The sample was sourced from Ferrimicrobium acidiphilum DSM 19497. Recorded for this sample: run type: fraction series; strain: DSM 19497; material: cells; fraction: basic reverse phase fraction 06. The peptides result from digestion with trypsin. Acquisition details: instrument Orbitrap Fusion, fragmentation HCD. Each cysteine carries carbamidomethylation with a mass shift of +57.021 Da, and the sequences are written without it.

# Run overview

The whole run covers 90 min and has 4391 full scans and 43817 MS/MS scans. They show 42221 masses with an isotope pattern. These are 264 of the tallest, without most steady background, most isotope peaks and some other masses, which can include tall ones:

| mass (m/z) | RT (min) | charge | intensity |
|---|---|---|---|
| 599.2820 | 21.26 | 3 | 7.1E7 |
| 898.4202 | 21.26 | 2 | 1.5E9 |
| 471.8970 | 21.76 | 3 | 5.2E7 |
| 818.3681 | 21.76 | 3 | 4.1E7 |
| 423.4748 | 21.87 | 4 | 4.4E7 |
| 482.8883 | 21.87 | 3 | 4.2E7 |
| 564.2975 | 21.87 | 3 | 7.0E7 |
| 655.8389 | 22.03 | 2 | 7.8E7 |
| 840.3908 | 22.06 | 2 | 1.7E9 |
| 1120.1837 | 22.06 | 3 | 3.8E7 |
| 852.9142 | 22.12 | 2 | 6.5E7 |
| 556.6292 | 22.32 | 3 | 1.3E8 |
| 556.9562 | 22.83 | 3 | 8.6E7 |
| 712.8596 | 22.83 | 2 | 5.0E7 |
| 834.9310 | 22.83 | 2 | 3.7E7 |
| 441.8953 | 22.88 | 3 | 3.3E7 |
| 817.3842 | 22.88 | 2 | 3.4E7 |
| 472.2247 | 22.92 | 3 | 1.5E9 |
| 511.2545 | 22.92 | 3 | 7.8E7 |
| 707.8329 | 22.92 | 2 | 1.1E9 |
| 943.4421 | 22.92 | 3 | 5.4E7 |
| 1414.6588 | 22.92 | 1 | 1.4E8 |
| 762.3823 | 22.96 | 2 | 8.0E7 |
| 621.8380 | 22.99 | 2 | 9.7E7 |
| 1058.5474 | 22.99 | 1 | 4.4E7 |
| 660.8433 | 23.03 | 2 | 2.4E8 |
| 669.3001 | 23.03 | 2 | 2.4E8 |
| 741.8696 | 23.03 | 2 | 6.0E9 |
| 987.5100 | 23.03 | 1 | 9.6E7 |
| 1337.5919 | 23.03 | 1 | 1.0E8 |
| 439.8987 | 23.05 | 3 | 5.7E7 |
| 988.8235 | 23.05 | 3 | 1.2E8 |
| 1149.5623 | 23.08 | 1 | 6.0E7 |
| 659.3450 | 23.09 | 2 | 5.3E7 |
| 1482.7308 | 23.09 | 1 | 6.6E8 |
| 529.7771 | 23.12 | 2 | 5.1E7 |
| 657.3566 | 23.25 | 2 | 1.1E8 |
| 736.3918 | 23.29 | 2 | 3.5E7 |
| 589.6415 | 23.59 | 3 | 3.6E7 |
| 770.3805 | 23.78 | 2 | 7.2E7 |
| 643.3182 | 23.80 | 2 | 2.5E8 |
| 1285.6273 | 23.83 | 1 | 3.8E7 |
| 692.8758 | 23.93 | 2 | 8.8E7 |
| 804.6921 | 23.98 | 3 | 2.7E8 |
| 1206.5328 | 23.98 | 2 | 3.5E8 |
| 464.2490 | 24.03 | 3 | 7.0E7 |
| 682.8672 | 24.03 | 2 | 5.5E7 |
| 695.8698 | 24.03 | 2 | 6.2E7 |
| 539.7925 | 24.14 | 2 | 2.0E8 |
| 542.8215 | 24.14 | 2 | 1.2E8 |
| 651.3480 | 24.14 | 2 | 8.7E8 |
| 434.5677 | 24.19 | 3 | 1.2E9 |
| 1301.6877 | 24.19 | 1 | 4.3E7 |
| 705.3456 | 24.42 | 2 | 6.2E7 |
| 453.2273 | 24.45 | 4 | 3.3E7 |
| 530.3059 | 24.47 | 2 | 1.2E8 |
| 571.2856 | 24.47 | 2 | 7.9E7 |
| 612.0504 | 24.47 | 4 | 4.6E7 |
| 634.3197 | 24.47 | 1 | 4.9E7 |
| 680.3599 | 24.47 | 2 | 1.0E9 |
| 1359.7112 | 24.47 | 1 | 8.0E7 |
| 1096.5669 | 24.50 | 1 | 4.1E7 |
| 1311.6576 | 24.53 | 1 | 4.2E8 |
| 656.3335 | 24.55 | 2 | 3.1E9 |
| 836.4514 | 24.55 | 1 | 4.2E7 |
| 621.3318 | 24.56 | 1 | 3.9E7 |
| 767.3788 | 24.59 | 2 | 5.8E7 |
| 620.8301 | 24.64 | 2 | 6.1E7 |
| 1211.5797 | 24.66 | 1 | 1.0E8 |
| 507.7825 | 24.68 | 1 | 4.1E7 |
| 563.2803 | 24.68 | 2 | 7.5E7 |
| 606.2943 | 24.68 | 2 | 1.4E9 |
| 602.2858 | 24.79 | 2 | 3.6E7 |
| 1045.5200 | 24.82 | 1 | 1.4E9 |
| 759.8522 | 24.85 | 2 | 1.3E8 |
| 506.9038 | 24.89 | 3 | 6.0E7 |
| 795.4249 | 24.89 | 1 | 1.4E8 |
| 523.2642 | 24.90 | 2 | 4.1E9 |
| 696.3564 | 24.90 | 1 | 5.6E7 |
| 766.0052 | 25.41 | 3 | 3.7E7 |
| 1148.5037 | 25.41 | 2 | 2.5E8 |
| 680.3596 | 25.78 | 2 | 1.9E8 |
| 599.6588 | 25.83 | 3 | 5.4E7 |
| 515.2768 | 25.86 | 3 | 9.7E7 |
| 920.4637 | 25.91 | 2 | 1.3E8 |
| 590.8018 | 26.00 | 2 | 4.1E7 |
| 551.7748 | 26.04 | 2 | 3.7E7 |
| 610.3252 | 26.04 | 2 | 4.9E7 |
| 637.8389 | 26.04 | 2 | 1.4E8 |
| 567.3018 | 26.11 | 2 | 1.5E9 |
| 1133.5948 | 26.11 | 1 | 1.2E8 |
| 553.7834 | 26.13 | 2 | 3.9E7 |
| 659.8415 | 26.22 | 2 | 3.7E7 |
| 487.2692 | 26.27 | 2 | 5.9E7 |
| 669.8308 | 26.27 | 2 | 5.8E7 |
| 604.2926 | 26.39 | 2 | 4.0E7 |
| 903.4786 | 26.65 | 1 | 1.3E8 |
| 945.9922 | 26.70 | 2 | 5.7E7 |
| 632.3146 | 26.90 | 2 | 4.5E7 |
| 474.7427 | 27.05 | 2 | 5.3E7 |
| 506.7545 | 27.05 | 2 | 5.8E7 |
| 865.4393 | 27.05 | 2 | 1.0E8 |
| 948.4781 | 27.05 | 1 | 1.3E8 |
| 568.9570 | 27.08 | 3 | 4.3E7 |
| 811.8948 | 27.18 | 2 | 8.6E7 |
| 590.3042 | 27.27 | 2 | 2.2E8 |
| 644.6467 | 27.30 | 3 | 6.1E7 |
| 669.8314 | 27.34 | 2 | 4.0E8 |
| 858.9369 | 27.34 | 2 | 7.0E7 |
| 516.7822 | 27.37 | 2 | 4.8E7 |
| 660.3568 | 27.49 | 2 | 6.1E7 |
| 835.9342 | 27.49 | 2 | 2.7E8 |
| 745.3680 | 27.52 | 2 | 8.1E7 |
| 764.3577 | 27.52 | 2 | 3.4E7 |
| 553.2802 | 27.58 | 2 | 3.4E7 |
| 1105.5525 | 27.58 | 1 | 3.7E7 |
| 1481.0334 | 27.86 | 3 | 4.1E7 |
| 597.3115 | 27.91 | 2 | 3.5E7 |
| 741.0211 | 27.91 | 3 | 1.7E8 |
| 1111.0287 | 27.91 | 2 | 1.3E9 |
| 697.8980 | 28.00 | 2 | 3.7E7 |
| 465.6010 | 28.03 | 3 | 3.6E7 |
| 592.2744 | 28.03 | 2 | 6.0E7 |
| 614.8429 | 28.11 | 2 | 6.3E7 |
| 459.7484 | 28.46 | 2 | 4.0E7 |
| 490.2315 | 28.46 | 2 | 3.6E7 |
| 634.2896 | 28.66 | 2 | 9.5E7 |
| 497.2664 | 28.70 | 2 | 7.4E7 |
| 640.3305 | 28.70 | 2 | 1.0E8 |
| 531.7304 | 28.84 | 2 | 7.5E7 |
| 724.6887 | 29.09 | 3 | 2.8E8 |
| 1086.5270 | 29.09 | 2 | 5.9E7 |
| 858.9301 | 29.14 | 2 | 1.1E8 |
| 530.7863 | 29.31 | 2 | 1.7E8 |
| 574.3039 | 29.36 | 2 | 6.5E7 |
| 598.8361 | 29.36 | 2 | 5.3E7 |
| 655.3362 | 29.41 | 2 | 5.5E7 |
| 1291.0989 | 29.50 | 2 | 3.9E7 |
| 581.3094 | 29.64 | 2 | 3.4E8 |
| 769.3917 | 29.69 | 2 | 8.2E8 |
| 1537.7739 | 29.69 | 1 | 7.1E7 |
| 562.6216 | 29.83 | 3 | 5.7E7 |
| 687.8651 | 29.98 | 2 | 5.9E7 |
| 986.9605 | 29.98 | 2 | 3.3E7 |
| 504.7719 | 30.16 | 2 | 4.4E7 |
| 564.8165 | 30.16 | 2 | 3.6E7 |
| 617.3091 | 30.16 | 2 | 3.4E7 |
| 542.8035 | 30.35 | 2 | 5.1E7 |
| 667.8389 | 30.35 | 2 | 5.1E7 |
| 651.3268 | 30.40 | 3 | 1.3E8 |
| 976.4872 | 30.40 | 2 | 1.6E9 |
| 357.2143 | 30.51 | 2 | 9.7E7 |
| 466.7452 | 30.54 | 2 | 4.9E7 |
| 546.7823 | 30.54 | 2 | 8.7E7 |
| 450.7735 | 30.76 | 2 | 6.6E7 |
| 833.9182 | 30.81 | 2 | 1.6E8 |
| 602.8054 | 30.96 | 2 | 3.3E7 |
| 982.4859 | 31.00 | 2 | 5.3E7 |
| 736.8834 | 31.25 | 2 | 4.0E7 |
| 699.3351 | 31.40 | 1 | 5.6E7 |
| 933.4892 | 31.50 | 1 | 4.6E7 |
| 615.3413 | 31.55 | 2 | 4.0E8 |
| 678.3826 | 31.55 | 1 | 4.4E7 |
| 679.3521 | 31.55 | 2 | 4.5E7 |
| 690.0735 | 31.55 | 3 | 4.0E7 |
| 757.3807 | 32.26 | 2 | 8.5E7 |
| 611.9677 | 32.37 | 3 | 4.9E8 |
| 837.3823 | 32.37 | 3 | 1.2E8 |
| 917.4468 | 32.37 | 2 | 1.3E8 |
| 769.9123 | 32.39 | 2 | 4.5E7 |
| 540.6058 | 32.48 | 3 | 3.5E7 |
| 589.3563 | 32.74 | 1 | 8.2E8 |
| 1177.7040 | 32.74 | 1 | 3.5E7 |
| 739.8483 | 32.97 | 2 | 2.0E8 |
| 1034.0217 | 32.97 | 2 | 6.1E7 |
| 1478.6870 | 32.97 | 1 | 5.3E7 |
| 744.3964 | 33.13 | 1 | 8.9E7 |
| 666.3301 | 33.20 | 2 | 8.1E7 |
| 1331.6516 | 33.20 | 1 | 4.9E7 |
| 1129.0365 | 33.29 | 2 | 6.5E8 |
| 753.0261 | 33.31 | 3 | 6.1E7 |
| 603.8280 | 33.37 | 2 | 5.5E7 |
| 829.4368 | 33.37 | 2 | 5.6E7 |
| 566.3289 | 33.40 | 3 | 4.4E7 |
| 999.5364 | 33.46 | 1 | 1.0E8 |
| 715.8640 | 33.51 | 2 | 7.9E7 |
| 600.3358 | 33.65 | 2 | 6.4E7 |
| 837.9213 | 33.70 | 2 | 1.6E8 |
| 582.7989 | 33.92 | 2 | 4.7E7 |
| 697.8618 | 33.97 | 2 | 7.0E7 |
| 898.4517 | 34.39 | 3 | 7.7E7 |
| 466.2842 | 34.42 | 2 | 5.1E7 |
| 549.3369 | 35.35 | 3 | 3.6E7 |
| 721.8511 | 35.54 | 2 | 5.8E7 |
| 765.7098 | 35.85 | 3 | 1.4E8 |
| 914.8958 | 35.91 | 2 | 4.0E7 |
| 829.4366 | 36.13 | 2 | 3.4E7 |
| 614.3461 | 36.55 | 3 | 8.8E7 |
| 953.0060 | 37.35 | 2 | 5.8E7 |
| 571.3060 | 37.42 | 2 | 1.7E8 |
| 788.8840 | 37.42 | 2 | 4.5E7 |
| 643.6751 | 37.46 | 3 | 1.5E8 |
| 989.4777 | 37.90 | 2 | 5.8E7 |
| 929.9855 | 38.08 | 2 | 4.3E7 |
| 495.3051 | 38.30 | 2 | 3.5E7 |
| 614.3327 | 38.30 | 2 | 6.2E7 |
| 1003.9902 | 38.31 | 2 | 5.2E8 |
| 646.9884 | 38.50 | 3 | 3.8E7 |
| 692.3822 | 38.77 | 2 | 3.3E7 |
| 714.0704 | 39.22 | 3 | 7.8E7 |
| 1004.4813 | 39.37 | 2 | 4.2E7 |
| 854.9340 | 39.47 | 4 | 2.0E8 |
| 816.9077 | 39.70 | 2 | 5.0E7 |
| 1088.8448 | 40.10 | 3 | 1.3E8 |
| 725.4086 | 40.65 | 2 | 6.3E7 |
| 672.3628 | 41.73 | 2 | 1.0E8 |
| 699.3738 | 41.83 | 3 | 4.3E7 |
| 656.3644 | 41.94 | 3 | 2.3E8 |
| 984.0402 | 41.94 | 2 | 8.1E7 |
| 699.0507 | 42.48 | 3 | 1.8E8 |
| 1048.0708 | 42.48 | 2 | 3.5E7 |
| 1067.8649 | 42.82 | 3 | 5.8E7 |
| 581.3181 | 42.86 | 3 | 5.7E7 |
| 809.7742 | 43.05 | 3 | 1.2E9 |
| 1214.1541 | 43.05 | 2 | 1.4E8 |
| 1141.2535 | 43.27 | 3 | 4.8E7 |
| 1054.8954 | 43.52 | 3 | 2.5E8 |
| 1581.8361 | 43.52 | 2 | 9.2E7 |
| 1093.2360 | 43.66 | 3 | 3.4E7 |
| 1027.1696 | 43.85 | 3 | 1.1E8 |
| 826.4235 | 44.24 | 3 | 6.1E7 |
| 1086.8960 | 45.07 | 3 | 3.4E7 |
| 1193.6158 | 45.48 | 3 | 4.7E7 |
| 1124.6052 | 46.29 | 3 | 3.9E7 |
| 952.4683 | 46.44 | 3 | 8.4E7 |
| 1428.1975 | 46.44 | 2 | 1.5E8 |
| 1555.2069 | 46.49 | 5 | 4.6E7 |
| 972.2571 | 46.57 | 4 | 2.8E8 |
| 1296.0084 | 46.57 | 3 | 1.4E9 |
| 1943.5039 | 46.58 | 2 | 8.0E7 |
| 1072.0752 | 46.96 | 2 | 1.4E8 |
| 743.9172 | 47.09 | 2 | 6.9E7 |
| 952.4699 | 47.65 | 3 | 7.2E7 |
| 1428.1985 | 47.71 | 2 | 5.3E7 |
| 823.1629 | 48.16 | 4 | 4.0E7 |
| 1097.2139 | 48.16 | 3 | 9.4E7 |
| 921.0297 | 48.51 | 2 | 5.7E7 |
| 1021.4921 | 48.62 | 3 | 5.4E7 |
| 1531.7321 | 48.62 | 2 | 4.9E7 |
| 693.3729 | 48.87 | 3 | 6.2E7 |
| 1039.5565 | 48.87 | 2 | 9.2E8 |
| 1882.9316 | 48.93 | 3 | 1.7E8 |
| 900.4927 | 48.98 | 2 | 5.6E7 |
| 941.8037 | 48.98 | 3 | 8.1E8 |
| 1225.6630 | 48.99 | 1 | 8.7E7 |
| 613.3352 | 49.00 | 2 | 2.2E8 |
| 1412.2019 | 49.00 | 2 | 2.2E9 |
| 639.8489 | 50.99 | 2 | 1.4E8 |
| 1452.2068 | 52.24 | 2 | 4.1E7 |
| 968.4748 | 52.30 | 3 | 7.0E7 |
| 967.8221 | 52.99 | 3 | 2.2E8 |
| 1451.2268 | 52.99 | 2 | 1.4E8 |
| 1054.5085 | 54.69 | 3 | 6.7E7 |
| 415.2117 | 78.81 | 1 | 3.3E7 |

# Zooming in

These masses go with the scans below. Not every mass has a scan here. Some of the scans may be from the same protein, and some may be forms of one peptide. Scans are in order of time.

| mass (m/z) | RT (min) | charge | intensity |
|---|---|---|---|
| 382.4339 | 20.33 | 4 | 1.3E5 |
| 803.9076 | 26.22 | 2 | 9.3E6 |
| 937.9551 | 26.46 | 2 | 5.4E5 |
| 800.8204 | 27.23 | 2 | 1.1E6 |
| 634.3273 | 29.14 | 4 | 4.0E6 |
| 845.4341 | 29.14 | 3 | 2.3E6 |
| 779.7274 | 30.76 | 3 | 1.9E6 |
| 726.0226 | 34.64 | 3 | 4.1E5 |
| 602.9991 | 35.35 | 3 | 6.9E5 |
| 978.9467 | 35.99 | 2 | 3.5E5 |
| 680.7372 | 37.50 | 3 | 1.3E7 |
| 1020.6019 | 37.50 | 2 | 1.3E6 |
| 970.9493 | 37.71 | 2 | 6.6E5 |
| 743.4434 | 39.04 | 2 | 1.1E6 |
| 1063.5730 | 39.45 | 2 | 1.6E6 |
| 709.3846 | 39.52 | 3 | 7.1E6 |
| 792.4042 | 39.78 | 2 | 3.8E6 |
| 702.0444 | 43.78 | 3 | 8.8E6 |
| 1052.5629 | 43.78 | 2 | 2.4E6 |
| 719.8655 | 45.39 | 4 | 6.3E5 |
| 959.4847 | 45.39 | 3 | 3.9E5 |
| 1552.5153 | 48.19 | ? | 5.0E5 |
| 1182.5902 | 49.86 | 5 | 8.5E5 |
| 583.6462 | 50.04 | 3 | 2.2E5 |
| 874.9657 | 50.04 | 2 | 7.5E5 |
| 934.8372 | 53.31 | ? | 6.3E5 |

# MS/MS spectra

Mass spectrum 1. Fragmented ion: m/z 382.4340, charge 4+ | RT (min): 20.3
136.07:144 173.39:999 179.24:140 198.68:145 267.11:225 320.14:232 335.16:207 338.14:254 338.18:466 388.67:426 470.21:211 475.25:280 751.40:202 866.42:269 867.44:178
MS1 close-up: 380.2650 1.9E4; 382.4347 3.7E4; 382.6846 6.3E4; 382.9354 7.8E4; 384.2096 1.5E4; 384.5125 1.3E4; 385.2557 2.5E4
What each peak is:
- imm. Y, 136.07
- b2, 267.11
- b3-18, 320.14
- y7(3+), 335.16
- b3, 338.14
- y2, 338.18
- b7(2+), 388.67
- b8(2+), 470.21
- y3, 475.25
- y5, 751.40
- y6, 866.42
ID: HEAVSHDYLHYR - 0.99

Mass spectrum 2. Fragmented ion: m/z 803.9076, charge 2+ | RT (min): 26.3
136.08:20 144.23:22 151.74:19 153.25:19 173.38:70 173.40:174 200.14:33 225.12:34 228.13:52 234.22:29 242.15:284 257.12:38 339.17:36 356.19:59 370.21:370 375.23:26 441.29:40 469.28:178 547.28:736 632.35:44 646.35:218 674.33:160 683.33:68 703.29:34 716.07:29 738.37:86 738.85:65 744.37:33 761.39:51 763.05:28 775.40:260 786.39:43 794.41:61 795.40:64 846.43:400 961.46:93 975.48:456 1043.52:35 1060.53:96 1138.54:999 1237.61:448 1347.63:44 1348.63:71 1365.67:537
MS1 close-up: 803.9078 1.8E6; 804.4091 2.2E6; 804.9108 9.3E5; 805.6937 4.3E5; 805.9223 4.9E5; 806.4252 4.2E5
What each peak is:
- imm. Y, 136.08
- QV-28 internal, 200.14
- b2-17, 225.12
- QV internal, 228.13
- b2, 242.15
- QQ internal, 257.12
- QQV internal, 356.19
- b3, 370.21
- a4, 441.29
- b4, 469.28
- y5, 547.28
- b5, 632.35
- y6, 646.35
- y12-18(2+), 674.33
- y12(2+), 683.33
- y13-17(2+), 738.85
- b6, 761.39
- y7, 775.40
- parent-17(2+), 795.40
- y8, 846.43
- b8, 961.46
- y9, 975.48
- b9-17, 1043.52
- b9, 1060.53
- y10, 1138.54
- y11, 1237.61
- y12-17, 1348.63
- y12, 1365.67
ID: IQQVYEAEVPTSSR - 0.99

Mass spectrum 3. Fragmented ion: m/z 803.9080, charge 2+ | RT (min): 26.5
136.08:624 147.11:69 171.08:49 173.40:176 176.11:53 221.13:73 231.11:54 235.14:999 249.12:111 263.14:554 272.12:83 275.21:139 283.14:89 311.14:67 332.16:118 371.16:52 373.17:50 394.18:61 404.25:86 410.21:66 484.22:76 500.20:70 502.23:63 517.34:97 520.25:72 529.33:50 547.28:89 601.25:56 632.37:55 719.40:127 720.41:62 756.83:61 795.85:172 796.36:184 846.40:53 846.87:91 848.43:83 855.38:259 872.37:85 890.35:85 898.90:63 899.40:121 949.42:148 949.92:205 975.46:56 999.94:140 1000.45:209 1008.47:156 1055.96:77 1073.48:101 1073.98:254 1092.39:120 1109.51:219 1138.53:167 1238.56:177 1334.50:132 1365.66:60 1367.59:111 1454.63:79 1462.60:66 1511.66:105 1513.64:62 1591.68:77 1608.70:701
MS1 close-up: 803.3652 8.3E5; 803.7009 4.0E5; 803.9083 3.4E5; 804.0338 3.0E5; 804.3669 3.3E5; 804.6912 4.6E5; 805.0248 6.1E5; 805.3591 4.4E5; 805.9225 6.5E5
The same precursor as scan 2 and at about the same time. Recurring here: scan 2's y5, y9, y10 and y12.
What each peak is:
- imm. Y, 136.08
- y3-17, 332.16
- y5, 547.28
- y9, 975.46
- y10, 1138.53
- y12, 1365.66
ID: IQQVYEAEVPTSSR - 0.90

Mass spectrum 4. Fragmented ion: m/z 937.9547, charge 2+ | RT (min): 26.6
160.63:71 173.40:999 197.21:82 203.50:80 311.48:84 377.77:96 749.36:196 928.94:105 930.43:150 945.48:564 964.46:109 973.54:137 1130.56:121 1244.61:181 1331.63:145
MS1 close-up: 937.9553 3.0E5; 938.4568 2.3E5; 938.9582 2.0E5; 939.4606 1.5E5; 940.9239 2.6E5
What each peak is:
- y6, 749.36
- parent-18(2+), 928.94
- b10, 930.43
- y8, 945.48
- y10, 1130.56
- y12, 1244.61
- y13, 1331.63
ID: TITNNSGGGQPVSMENIR - 0.90

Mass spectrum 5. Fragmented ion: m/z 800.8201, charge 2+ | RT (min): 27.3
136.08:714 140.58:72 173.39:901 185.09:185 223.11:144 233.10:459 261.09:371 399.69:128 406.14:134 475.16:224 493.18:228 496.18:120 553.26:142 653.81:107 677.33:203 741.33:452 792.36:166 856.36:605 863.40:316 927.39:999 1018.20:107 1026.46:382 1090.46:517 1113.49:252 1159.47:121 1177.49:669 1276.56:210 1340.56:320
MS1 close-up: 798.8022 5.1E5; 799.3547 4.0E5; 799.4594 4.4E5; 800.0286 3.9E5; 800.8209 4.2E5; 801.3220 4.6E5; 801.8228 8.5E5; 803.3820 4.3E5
What each peak is:
- imm. Y, 136.08
- a2, 233.10
- b2, 261.09
- b3-18, 406.14
- b4-18, 493.18
- y5, 553.26
- y7-64, 677.33
- y7, 741.33
- y8-64, 792.36
- y8, 856.36
- y9-64, 863.40
- y9, 927.39
- y10-64, 1026.46
- y10, 1090.46
- y11-64, 1113.49
- y11-18, 1159.47
- y11, 1177.49
- y12-64, 1276.56
- y12, 1340.56
ID: EMYSYADGMTM(ox)SAK - 0.95; alternatively EMYSYADGM(ox)TMSAK - 0.05

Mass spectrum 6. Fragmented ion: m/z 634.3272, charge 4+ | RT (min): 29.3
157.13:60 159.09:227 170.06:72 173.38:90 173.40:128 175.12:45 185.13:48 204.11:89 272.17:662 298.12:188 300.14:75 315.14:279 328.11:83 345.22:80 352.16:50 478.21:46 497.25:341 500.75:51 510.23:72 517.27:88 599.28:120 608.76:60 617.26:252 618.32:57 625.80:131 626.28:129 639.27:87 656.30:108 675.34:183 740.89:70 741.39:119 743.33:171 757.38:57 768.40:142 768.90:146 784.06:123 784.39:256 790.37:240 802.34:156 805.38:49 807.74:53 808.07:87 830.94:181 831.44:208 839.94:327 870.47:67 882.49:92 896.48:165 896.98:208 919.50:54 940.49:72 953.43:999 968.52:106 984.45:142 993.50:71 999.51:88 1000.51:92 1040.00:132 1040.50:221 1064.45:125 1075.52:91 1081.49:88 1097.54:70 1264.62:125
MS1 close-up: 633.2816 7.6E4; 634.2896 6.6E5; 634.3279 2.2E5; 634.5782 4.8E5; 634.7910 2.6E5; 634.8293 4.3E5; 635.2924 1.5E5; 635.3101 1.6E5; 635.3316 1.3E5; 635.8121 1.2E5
What each peak is:
- a2, 157.13
- y1, 175.12
- b2, 185.13
- y2, 272.17
- y5(2+), 300.14
- PDD internal, 328.11
- y5, 599.28
- y6-17, 639.27
- y6, 656.30
- b13(2+), 740.89
- b13(2+) 13C, 741.39
- y7, 743.33
- b7, 757.38
- y14(2+), 768.40
- y14(2+) 13C, 768.90
- y21(3+), 784.06
- y21(3+) 13C, 784.39
- y22(3+), 807.74
- y22(3+) 13C, 808.07
- b15-18(2+), 830.94
- b15-17(2+), 831.44
- b15(2+), 839.94
- b8, 870.47
- b16(2+), 896.48
- b16(2+) 13C, 896.98
- b18(2+), 968.52
- b9, 999.51
- b9 13C, 1000.51
ID: LATARDELEPLRDPTISGPDDPR - 0.99
Likely also present: WQYDGTGDLGR/2 at m/z 634.29, with b2 315.14, y3 345.22, b3 478.21, y5 517.27, y6 618.32, y7 675.34, y8 790.37, y9 953.43, y10 1081.49

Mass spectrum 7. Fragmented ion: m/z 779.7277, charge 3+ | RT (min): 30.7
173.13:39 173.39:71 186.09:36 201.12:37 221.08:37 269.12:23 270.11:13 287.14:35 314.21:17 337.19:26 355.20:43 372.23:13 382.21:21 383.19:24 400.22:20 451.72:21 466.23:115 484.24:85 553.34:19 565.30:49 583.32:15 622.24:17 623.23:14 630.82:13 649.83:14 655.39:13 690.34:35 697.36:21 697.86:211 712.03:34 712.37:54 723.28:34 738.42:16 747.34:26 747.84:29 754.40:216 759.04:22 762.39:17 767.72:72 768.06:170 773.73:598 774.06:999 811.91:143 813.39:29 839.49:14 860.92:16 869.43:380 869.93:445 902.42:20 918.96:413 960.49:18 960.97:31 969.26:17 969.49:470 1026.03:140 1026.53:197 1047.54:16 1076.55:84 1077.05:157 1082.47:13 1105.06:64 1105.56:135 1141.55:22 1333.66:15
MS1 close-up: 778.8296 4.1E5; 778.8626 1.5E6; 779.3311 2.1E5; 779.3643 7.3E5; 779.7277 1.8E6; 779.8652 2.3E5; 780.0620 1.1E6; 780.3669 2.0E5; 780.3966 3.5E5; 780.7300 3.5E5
What each peak is:
- TV-28 internal, 173.13
- b2, 186.09
- TV internal, 201.12
- b3-18, 269.12
- b3-17, 270.11
- b3, 287.14
- LTV internal, 314.21
- PAAP internal, 337.19
- a4, 372.23
- b4-18, 382.21
- b4-17, 383.19
- b4, 400.22
- y8(2+), 451.72
- b5-17, 484.24
- y6, 690.34
- y13(2+), 697.86
- y14(2+), 754.40
- parent-18(3+), 773.73
- parent-17(3+), 774.06
- y15(2+), 811.91
- y16-17(2+), 860.92
- y16(2+), 869.43
- y16(2+) 13C, 869.93
- y8, 902.42
- y17(2+), 918.96
- y18-18(2+), 960.49
- y18-17(2+), 960.97
- y18(2+), 969.49
- y19(2+), 1026.03
- y19(2+) 13C, 1026.53
- y20(2+), 1076.55
- y20(2+) 13C, 1077.05
- y21(2+), 1105.06
- y21(2+) 13C, 1105.56
- y11, 1141.55
ID: QGTLTVDDIPRPAAPDEETVGR - 0.99

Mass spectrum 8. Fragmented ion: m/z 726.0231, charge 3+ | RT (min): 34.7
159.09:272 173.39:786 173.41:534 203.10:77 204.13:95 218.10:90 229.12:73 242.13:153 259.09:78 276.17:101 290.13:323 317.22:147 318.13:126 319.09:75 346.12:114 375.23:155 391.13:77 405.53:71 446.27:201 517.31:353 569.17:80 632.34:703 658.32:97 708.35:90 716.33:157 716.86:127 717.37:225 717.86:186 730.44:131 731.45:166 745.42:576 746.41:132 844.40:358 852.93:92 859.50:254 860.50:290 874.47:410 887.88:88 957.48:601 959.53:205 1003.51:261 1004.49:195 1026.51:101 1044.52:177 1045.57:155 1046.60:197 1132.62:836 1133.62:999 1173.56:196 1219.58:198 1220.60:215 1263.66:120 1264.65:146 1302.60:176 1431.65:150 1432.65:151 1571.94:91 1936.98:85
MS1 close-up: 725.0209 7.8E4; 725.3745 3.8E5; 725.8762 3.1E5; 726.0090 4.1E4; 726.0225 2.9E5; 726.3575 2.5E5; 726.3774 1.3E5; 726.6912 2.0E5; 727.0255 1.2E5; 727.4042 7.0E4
What each peak is:
- imm. W, 159.09
- y2, 276.17
- SEE internal, 346.12
- y3, 375.23
- y4, 446.27
- y5, 517.31
- y6, 632.34
- b6, 658.32
- b12(2+), 716.33
- y7, 745.42
- b7, 844.40
- y8, 874.47
- b8, 957.48
- y9, 1003.51
- b9-18, 1026.51
- b9, 1044.52
- b10, 1173.56
- y11, 1219.58
- b11, 1302.60
- b12, 1431.65
- b12 13C, 1432.65
ID: LSDRGEWLSEEELDAAVTR - 0.99

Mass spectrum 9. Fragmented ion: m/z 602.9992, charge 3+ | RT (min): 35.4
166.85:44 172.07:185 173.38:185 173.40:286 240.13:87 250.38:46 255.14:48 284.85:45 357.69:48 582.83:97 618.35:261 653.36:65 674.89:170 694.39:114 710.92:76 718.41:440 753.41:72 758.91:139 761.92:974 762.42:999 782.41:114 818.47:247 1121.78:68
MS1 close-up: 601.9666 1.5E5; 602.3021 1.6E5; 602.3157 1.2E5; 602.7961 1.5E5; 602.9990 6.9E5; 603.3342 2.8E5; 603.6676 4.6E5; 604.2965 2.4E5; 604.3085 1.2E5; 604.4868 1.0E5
What each peak is:
- b2, 172.07
- y10(2+), 582.83
- y11(2+), 618.35
- y12(2+), 674.89
- y13(2+), 718.41
- y14-17(2+), 753.41
- y14(2+), 761.92
- y14(2+) 13C, 762.42
- y15(2+), 818.47
ID: GNISSLALIGTTFSNRR - 0.90

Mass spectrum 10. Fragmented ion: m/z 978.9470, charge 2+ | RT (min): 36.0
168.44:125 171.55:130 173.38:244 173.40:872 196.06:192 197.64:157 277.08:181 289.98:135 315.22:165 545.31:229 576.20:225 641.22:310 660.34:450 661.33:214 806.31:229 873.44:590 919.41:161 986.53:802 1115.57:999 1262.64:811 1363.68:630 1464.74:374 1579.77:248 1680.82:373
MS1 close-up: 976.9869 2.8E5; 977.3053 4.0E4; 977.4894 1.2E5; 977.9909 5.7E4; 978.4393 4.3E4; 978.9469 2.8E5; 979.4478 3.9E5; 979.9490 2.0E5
What each peak is:
- b2, 277.08
- y4, 545.31
- b5-18, 576.20
- y5, 660.34
- y7, 873.44
- y8, 986.53
- y9, 1115.57
- y10, 1262.64
- y11, 1363.68
- y12, 1464.74
- y13, 1579.77
- y14, 1680.82
ID: EM(ox)TDTTFELNVDQLER - 0.99

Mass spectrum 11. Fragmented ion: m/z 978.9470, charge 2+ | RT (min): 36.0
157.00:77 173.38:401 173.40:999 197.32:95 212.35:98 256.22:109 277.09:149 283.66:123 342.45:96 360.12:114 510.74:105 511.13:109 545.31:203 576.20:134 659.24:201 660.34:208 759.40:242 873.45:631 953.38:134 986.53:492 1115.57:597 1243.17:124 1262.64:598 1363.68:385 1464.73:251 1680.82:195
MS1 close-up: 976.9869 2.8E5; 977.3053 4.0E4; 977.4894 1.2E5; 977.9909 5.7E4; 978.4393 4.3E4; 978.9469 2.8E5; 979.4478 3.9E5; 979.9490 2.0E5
Same precursor as scan 10 and at about the same time. Recurring here: scan 10's y5, y7, y8, y9, y10, y11, y12 and y14.
What each peak is:
- b2, 277.09
- b3-18, 360.12
- y4, 545.31
- b5-18, 576.20
- y5, 660.34
- y6, 759.40
- y7, 873.45
- y8, 986.53
- y9, 1115.57
- y10, 1262.64
- y11, 1363.68
- y12, 1464.73
- y14, 1680.82
ID: EM(ox)TDTTFELNVDQLER - 0.99

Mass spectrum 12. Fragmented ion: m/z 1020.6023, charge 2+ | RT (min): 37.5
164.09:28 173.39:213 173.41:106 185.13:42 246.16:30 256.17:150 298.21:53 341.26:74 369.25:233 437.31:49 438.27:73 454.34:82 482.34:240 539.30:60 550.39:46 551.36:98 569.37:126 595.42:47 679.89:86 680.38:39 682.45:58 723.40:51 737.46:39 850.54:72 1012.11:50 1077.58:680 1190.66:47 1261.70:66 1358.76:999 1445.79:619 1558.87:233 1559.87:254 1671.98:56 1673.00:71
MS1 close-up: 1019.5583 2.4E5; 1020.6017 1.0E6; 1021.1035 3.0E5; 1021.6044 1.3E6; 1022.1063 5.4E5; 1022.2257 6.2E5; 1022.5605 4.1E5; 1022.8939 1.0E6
What each peak is:
- b2, 185.13
- b3, 256.17
- ALL internal, 298.21
- b4, 369.25
- b5, 482.34
- y10(2+), 539.30
- b6, 595.42
- y13(2+), 679.89
- b7, 682.45
- y14(2+), 723.40
- b9, 850.54
- y10, 1077.58
- y11, 1190.66
- y12, 1261.70
- y13, 1358.76
- y14, 1445.79
- y15, 1558.87
- y15 13C, 1559.87
- y16, 1671.98
- y16 13C, 1673.00
ID: LAALLLSPAIPQAAHGVIER - 0.90

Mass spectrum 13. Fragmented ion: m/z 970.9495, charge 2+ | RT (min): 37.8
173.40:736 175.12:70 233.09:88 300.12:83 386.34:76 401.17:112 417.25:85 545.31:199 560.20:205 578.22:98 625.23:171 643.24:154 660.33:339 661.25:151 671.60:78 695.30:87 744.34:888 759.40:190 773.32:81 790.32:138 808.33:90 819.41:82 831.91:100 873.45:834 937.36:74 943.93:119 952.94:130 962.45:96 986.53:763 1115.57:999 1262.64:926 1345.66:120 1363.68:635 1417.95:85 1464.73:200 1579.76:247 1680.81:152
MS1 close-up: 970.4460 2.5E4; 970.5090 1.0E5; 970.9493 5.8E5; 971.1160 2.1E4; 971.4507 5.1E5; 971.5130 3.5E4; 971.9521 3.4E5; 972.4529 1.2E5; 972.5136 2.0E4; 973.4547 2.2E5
Relative to scan 10, this peptide measures about 16.00 Da lighter. Shared peaks include that scan's y7, y8, y9, y10, y11, y12, y13 and y14.
What each peak is:
- y1, 175.12
- a2, 233.09
- y3, 417.25
- y4, 545.31
- b5-18, 560.20
- b5, 578.22
- y5, 660.33
- b6-18, 661.25
- y6, 759.40
- y14-18(2+), 831.91
- y7, 873.45
- b8-18, 937.36
- y8, 986.53
- y9, 1115.57
- y10, 1262.64
- y11, 1363.68
- y12, 1464.73
- y13, 1579.76
- y14, 1680.81
ID: EMTDTTFELNVDQLER - 0.99

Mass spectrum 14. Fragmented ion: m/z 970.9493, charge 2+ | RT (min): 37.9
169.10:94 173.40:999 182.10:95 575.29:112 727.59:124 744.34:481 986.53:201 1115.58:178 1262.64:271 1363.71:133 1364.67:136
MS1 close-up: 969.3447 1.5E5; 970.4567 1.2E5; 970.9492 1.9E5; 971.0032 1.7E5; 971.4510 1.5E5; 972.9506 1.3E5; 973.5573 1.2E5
Same precursor as scan 13 and at about the same time. The peaks in common include scan 13's y8, y9, y10 and y11.
What each peak is:
- y8, 986.53
- y9, 1115.58
- y10, 1262.64
- y11, 1363.71
ID: EMTDTTFELNVDQLER - 0.90

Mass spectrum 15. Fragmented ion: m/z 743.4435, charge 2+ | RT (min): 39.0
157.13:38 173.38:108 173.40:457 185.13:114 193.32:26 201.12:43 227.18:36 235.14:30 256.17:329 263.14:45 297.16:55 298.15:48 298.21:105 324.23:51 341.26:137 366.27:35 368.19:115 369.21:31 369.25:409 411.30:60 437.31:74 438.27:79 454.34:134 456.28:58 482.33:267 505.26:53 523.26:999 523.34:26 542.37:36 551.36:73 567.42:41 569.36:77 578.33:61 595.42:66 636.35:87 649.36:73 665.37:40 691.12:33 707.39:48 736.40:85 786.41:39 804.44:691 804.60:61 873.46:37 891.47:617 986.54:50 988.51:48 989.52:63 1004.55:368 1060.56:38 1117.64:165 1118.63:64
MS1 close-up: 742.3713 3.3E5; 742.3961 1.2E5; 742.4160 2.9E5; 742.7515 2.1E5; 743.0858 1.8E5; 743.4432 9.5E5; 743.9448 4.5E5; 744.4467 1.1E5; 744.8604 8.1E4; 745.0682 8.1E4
Compared with scan 12, the neutral mass is about 554.32 Da lighter. Shared peaks include that scan's b2, b3, b4, b5 and b6. Moved by the same mass: that scan's y10 to 523.26 (y5 here), y11 to 636.35 (y6 here), y12 to 707.39 (y7 here), y13 to 804.44 (y8 here), y14 to 891.47 (y9 here).
What each peak is:
- a2, 157.13
- b2, 185.13
- LS internal, 201.12
- LL internal, 227.18
- b3, 256.17
- PQA internal, 297.16
- y3, 298.15
- ALL internal, 298.21
- a4, 341.26
- PQAA internal, 368.19
- b4, 369.25
- ALLL internal, 411.30
- a5, 454.34
- b5, 482.33
- y5, 523.26
- a6, 567.42
- PAIPQA internal, 578.33
- b6, 595.42
- y6, 636.35
- y7, 707.39
- y8, 804.44
- y9-18, 873.46
- y9, 891.47
- y10-18, 986.54
- y10, 1004.55
- y11, 1117.64
ID: LAALLLSPAIPQAAH - 0.99

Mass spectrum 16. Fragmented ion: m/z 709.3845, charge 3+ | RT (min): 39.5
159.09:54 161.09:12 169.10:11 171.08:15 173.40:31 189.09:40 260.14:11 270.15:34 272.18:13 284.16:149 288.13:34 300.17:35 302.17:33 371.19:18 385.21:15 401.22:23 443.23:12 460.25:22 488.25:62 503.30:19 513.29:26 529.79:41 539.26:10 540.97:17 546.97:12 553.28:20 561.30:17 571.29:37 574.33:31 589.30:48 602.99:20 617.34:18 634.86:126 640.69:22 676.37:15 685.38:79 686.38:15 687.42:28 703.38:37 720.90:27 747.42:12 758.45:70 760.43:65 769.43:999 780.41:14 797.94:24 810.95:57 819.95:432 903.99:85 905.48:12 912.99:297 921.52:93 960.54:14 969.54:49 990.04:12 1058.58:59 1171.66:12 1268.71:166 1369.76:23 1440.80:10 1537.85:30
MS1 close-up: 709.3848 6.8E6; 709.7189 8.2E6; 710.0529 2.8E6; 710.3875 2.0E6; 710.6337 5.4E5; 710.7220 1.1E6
What each peak is:
- imm. W, 159.09
- a2, 161.09
- PA internal, 169.10
- b2-18, 171.08
- b2, 189.09
- WT-28 internal, 260.14
- TPA internal, 270.15
- IW-28 internal, 272.18
- b3-18, 284.16
- WT internal, 288.13
- IW internal, 300.17
- b3, 302.17
- TPAT internal, 371.19
- TIW internal, 401.22
- a4, 460.25
- b4, 488.25
- y5, 503.30
- y10(2+), 529.79
- a5, 561.30
- b5-18, 571.29
- y6, 574.33
- b5, 589.30
- PATPLH internal, 617.34
- y12(2+), 634.86
- y13-18(2+), 676.37
- y13(2+), 685.38
- y7, 687.42
- parent-18(3+), 703.38
- y14(2+), 720.90
- y8, 758.45
- y15-18(2+), 760.43
- y15(2+), 769.43
- y16-18(2+), 810.95
- y16(2+), 819.95
- y17-18(2+), 903.99
- y17(2+), 912.99
- y9, 921.52
- y18-18(2+), 960.54
- y18(2+), 969.54
- y10, 1058.58
- y11, 1171.66
- y12, 1268.71
- y13, 1369.76
- y14, 1440.80
- y15, 1537.85
ID: STIWTPATPLHYALATGGLR - 0.99

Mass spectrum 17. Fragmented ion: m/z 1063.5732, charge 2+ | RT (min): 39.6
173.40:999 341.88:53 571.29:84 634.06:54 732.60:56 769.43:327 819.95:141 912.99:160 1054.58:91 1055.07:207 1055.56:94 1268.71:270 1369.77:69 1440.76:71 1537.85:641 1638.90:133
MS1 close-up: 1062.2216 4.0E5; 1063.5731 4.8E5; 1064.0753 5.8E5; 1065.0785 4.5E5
Same neutral mass as scan 16, at another charge and at about the same time. Recurring here: that scan's y12, y13, y15, y15(2+), y16(2+) and y17(2+).
What each peak is:
- b5-18, 571.29
- y15(2+), 769.43
- y16(2+), 819.95
- y17(2+), 912.99
- parent-18(2+), 1054.58
- parent-17(2+), 1055.07
- y12, 1268.71
- y13, 1369.77
- y15, 1537.85
- y16, 1638.90
ID: STIWTPATPLHYALATGGLR - 0.90

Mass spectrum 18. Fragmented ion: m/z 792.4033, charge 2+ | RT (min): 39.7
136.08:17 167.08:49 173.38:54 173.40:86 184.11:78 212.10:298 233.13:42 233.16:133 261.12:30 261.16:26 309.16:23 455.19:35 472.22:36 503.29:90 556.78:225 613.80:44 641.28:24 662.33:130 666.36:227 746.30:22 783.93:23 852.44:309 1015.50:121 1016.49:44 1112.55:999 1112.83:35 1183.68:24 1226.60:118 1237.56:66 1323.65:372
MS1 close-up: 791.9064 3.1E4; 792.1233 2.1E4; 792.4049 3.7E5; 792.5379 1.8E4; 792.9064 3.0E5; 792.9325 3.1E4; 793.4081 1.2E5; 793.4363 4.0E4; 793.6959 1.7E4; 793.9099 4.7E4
What each peak is:
- imm. Y, 136.08
- PN-28 internal, 184.11
- PN internal, 212.10
- PY-28 internal, 233.13
- a2, 233.16
- PY internal, 261.12
- b2, 261.16
- PNP internal, 309.16
- PNPY internal, 472.22
- y4, 503.29
- y8(2+), 556.78
- y9(2+), 613.80
- y10(2+), 662.33
- y5, 666.36
- y6, 852.44
- y7, 1015.50
- y8, 1112.55
- y9, 1226.60
- y10, 1323.65
ID: FLPNPYWYSQLR - 0.99

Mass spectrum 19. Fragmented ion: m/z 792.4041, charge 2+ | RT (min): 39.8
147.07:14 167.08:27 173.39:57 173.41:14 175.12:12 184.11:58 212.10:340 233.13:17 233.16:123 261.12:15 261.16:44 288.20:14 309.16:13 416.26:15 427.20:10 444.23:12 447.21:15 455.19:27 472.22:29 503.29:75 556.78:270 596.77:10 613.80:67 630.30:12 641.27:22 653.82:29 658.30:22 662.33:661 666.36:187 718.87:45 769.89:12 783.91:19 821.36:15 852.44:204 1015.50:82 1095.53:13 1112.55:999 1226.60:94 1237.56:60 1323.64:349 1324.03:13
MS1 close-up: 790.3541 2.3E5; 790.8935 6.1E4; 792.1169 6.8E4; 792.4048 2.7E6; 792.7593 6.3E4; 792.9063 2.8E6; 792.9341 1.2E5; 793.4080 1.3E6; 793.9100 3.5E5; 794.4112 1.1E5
Same precursor as scan 18 and at about the same time. The peaks in common include scan 18's y6, y7, y8, y8(2+), y9, y9(2+), y10 and y10(2+).
What each peak is:
- y1, 175.12
- PN-28 internal, 184.11
- PN internal, 212.10
- PY-28 internal, 233.13
- a2, 233.16
- PY internal, 261.12
- b2, 261.16
- y2, 288.20
- PNP internal, 309.16
- y3, 416.26
- PYW internal, 447.21
- PNPY internal, 472.22
- y4, 503.29
- y8(2+), 556.78
- y9(2+), 613.80
- y10-17(2+), 653.82
- PNPYW internal, 658.30
- y10(2+), 662.33
- y5, 666.36
- y11(2+), 718.87
- PNPYWY internal, 821.36
- y6, 852.44
- y7, 1015.50
- y8-17, 1095.53
- y8, 1112.55
- y9, 1226.60
- y10, 1323.64
ID: FLPNPYWYSQLR - 0.99

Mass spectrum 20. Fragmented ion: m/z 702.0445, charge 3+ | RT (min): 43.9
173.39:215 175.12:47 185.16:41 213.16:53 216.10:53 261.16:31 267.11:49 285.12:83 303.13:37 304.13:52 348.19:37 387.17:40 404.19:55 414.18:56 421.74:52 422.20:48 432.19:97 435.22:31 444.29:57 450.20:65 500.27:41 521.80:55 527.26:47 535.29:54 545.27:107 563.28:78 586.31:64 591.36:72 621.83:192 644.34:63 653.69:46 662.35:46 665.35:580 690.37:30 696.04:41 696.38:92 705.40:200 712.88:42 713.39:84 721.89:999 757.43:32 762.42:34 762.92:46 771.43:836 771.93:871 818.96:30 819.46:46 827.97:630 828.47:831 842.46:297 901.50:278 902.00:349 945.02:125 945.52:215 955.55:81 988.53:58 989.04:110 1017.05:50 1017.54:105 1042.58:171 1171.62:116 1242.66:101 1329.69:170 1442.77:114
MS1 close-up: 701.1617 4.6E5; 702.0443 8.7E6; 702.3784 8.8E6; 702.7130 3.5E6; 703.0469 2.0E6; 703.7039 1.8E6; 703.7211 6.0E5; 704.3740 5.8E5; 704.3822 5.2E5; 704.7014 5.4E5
What each peak is:
- y1, 175.12
- LV-28 internal, 185.16
- LV internal, 213.16
- b3, 216.10
- FL internal, 261.16
- b4-18, 285.12
- b4, 303.13
- SFL internal, 348.19
- y7(2+), 421.74
- a5, 422.20
- b5-18, 432.19
- SSFL internal, 435.22
- y4, 444.29
- b5, 450.20
- y9(2+), 521.80
- a6, 535.29
- b6-18, 545.27
- b6, 563.28
- y10(2+), 586.31
- y5, 591.36
- y11(2+), 621.83
- b7-18, 644.34
- b7, 662.35
- y12(2+), 665.35
- parent-18(3+), 696.04
- parent-18(3+) 13C, 696.38
- y6, 705.40
- y13-18(2+), 712.88
- y13(2+), 721.89
- b8-18, 757.43
- y14-18(2+), 762.42
- y14-17(2+), 762.92
- y14(2+), 771.43
- y14(2+) 13C, 771.93
- y15-18(2+), 818.96
- y15-17(2+), 819.46
- y15(2+), 827.97
- y15(2+) 13C, 828.47
- y7, 842.46
- y16(2+), 901.50
- y16(2+) 13C, 902.00
- y17(2+), 945.02
- y17(2+) 13C, 945.52
- y8, 955.55
- y18(2+), 988.53
- y18(2+) 13C, 989.04
- y19(2+), 1017.05
- y19(2+) 13C, 1017.54
- y9, 1042.58
- y10, 1171.62
- y11, 1242.66
- y12, 1329.69
- y13, 1442.77
ID: AGSSFLVLSAESLHNFGVLR - 0.99

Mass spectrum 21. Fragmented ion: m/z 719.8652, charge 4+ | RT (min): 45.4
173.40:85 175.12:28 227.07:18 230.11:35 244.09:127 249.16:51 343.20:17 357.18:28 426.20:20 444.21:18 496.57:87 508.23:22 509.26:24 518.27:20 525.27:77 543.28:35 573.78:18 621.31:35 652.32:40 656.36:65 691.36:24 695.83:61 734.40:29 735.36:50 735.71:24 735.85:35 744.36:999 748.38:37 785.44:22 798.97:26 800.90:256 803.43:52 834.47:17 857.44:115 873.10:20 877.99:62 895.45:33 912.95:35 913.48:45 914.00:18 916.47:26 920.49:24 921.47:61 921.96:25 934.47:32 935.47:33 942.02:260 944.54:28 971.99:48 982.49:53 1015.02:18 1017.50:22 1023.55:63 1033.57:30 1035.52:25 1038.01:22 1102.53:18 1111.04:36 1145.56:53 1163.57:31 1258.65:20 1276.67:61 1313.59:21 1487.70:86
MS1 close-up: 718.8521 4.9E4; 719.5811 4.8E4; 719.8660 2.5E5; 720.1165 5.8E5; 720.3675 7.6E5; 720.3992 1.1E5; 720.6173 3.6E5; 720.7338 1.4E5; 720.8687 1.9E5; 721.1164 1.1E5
What each peak is:
- y1, 175.12
- b2-17, 227.07
- TQ internal, 230.11
- b2, 244.09
- TQL internal, 343.20
- b3, 357.18
- b4-18, 426.20
- b4, 444.21
- y13(3+), 496.57
- FMTQ internal, 508.23
- b5-18, 525.27
- b5, 543.28
- y11(2+), 652.32
- b6, 656.36
- y5, 691.36
- y12(2+), 695.83
- y13-18(2+), 735.36
- y13-17(2+), 735.85
- y13(2+), 744.36
- y6, 748.38
- y14(2+), 800.90
- b7, 803.43
- y15(2+), 857.44
- y7, 895.45
- y16-17(2+), 912.95
- b8-18, 916.47
- y16(2+), 921.47
- b8, 934.47
- b8 13C, 935.47
- y17(2+), 971.99
- y8, 982.49
- b9-18, 1017.50
- b9, 1035.52
- y19-17(2+), 1102.53
- y19(2+), 1111.04
- y9, 1145.56
- b10, 1163.57
- b11-18, 1258.65
- b11, 1276.67
- y13, 1487.70
ID: DQLSVIFMTQLIPSSAYSFGHEIHR - 0.99

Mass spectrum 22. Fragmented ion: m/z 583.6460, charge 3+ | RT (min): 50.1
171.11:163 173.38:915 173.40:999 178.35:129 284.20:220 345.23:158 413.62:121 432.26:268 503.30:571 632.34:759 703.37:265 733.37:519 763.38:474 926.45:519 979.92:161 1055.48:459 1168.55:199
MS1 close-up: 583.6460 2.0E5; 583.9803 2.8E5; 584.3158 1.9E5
What each peak is:
- b2, 171.11
- b3, 284.20
- y3, 345.23
- y4, 432.26
- y5, 503.30
- y6, 632.34
- y13(2+), 733.37
- y7, 763.38
- y8, 926.45
- y9, 1055.48
- y10, 1168.55
ID: GLLPSILEYMEASGLR - 0.99

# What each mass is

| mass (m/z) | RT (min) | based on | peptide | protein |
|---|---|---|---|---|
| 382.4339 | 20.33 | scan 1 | HEAVSHDYLHYR | tpl |
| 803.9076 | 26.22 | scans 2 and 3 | IQQVYEAEVPTSSR | hisD |
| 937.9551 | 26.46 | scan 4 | TITNNSGGGQPVSMENIR | tpl |
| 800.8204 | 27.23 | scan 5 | EMYSYADGMTM(ox)SAK (site uncertain) | tpl |
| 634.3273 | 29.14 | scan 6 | LATARDELEPLRDPTISGPDDPR | Tail assembly chaperone (A0A0D8FY62) |
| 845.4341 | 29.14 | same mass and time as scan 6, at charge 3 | LATARDELEPLRDPTISGPDDPR | Tail assembly chaperone (A0A0D8FY62) |
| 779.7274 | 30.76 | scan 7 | QGTLTVDDIPRPAAPDEETVGR | hisD |
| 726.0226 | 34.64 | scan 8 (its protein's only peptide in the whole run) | LSDRGEWLSEEELDAAVTR | Antitoxin (A0A0D8FVJ7) (rests on one peptide) |
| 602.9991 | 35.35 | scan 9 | GNISSLALIGTTFSNRR | Glycosyltransferase RgtA/B/C/D-like domain-containing protein (A0A0D8FUW1) |
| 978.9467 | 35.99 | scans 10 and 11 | EM(ox)TDTTFELNVDQLER | estB |
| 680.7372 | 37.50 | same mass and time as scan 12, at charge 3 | LAALLLSPAIPQAAHGVIER | metG |
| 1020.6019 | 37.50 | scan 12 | LAALLLSPAIPQAAHGVIER | metG |
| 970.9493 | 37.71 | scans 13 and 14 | EMTDTTFELNVDQLER | estB |
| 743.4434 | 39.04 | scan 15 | LAALLLSPAIPQAAH | metG |
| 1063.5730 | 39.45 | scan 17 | STIWTPATPLHYALATGGLR | Ycf48-like protein (A0A0D8FUA9) |
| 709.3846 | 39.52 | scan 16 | STIWTPATPLHYALATGGLR | Ycf48-like protein (A0A0D8FUA9) |
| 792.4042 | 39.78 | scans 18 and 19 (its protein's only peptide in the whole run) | FLPNPYWYSQLR | GlmZ(SRNA)-inactivating NTPase (A0A0D8FV89) (rests on one peptide) |
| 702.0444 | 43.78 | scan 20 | AGSSFLVLSAESLHNFGVLR | Ycf48-like protein (A0A0D8FUA9) |
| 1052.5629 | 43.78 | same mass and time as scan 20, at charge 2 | AGSSFLVLSAESLHNFGVLR | Ycf48-like protein (A0A0D8FUA9) |
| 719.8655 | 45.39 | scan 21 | DQLSVIFMTQLIPSSAYSFGHEIHR | estB |
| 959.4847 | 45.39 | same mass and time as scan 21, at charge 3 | DQLSVIFMTQLIPSSAYSFGHEIHR | estB |
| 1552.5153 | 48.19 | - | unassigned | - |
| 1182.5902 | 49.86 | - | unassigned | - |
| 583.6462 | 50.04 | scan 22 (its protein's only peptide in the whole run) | GLLPSILEYMEASGLR | Putative FAD-linked oxidoreductase (A0A0D8FV77) (rests on one peptide) |
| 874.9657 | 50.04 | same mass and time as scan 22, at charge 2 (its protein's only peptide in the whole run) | GLLPSILEYMEASGLR | Putative FAD-linked oxidoreductase (A0A0D8FV77) (rests on one peptide) |
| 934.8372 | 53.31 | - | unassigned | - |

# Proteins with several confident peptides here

- Scans 1, 4 and 5: 3 peptides of Tyrosine phenol-lyase (tpl, A0A0D8FQH8). These scans cover residues 182-199, 244-257 and 308-319 of its 459 residues.
- Scans 2, 3 and 7: 2 peptides of Histidinol dehydrogenase (hisD, A0A0D8FRQ7). These scans cover residues 22-43 and 103-116 of its 439 residues.
- Scans 10, 11, 13, 14 and 21: 2 peptides of Esterase EstB (estB, A0A0D8FW47). These scans cover residues 224-239 and 375-399 of its 407 residues.
- Scans 12 and 15: 2 peptides of Methionine--tRNA ligase (metG, A0A0D8FYT4). These scans cover residues 445-464 of its 498 residues.
- Scans 16, 17 and 20: 2 peptides of Ycf48-like protein (FEAC_23920, A0A0D8FUA9). These scans cover residues 267-286 and 388-407 of its 414 residues.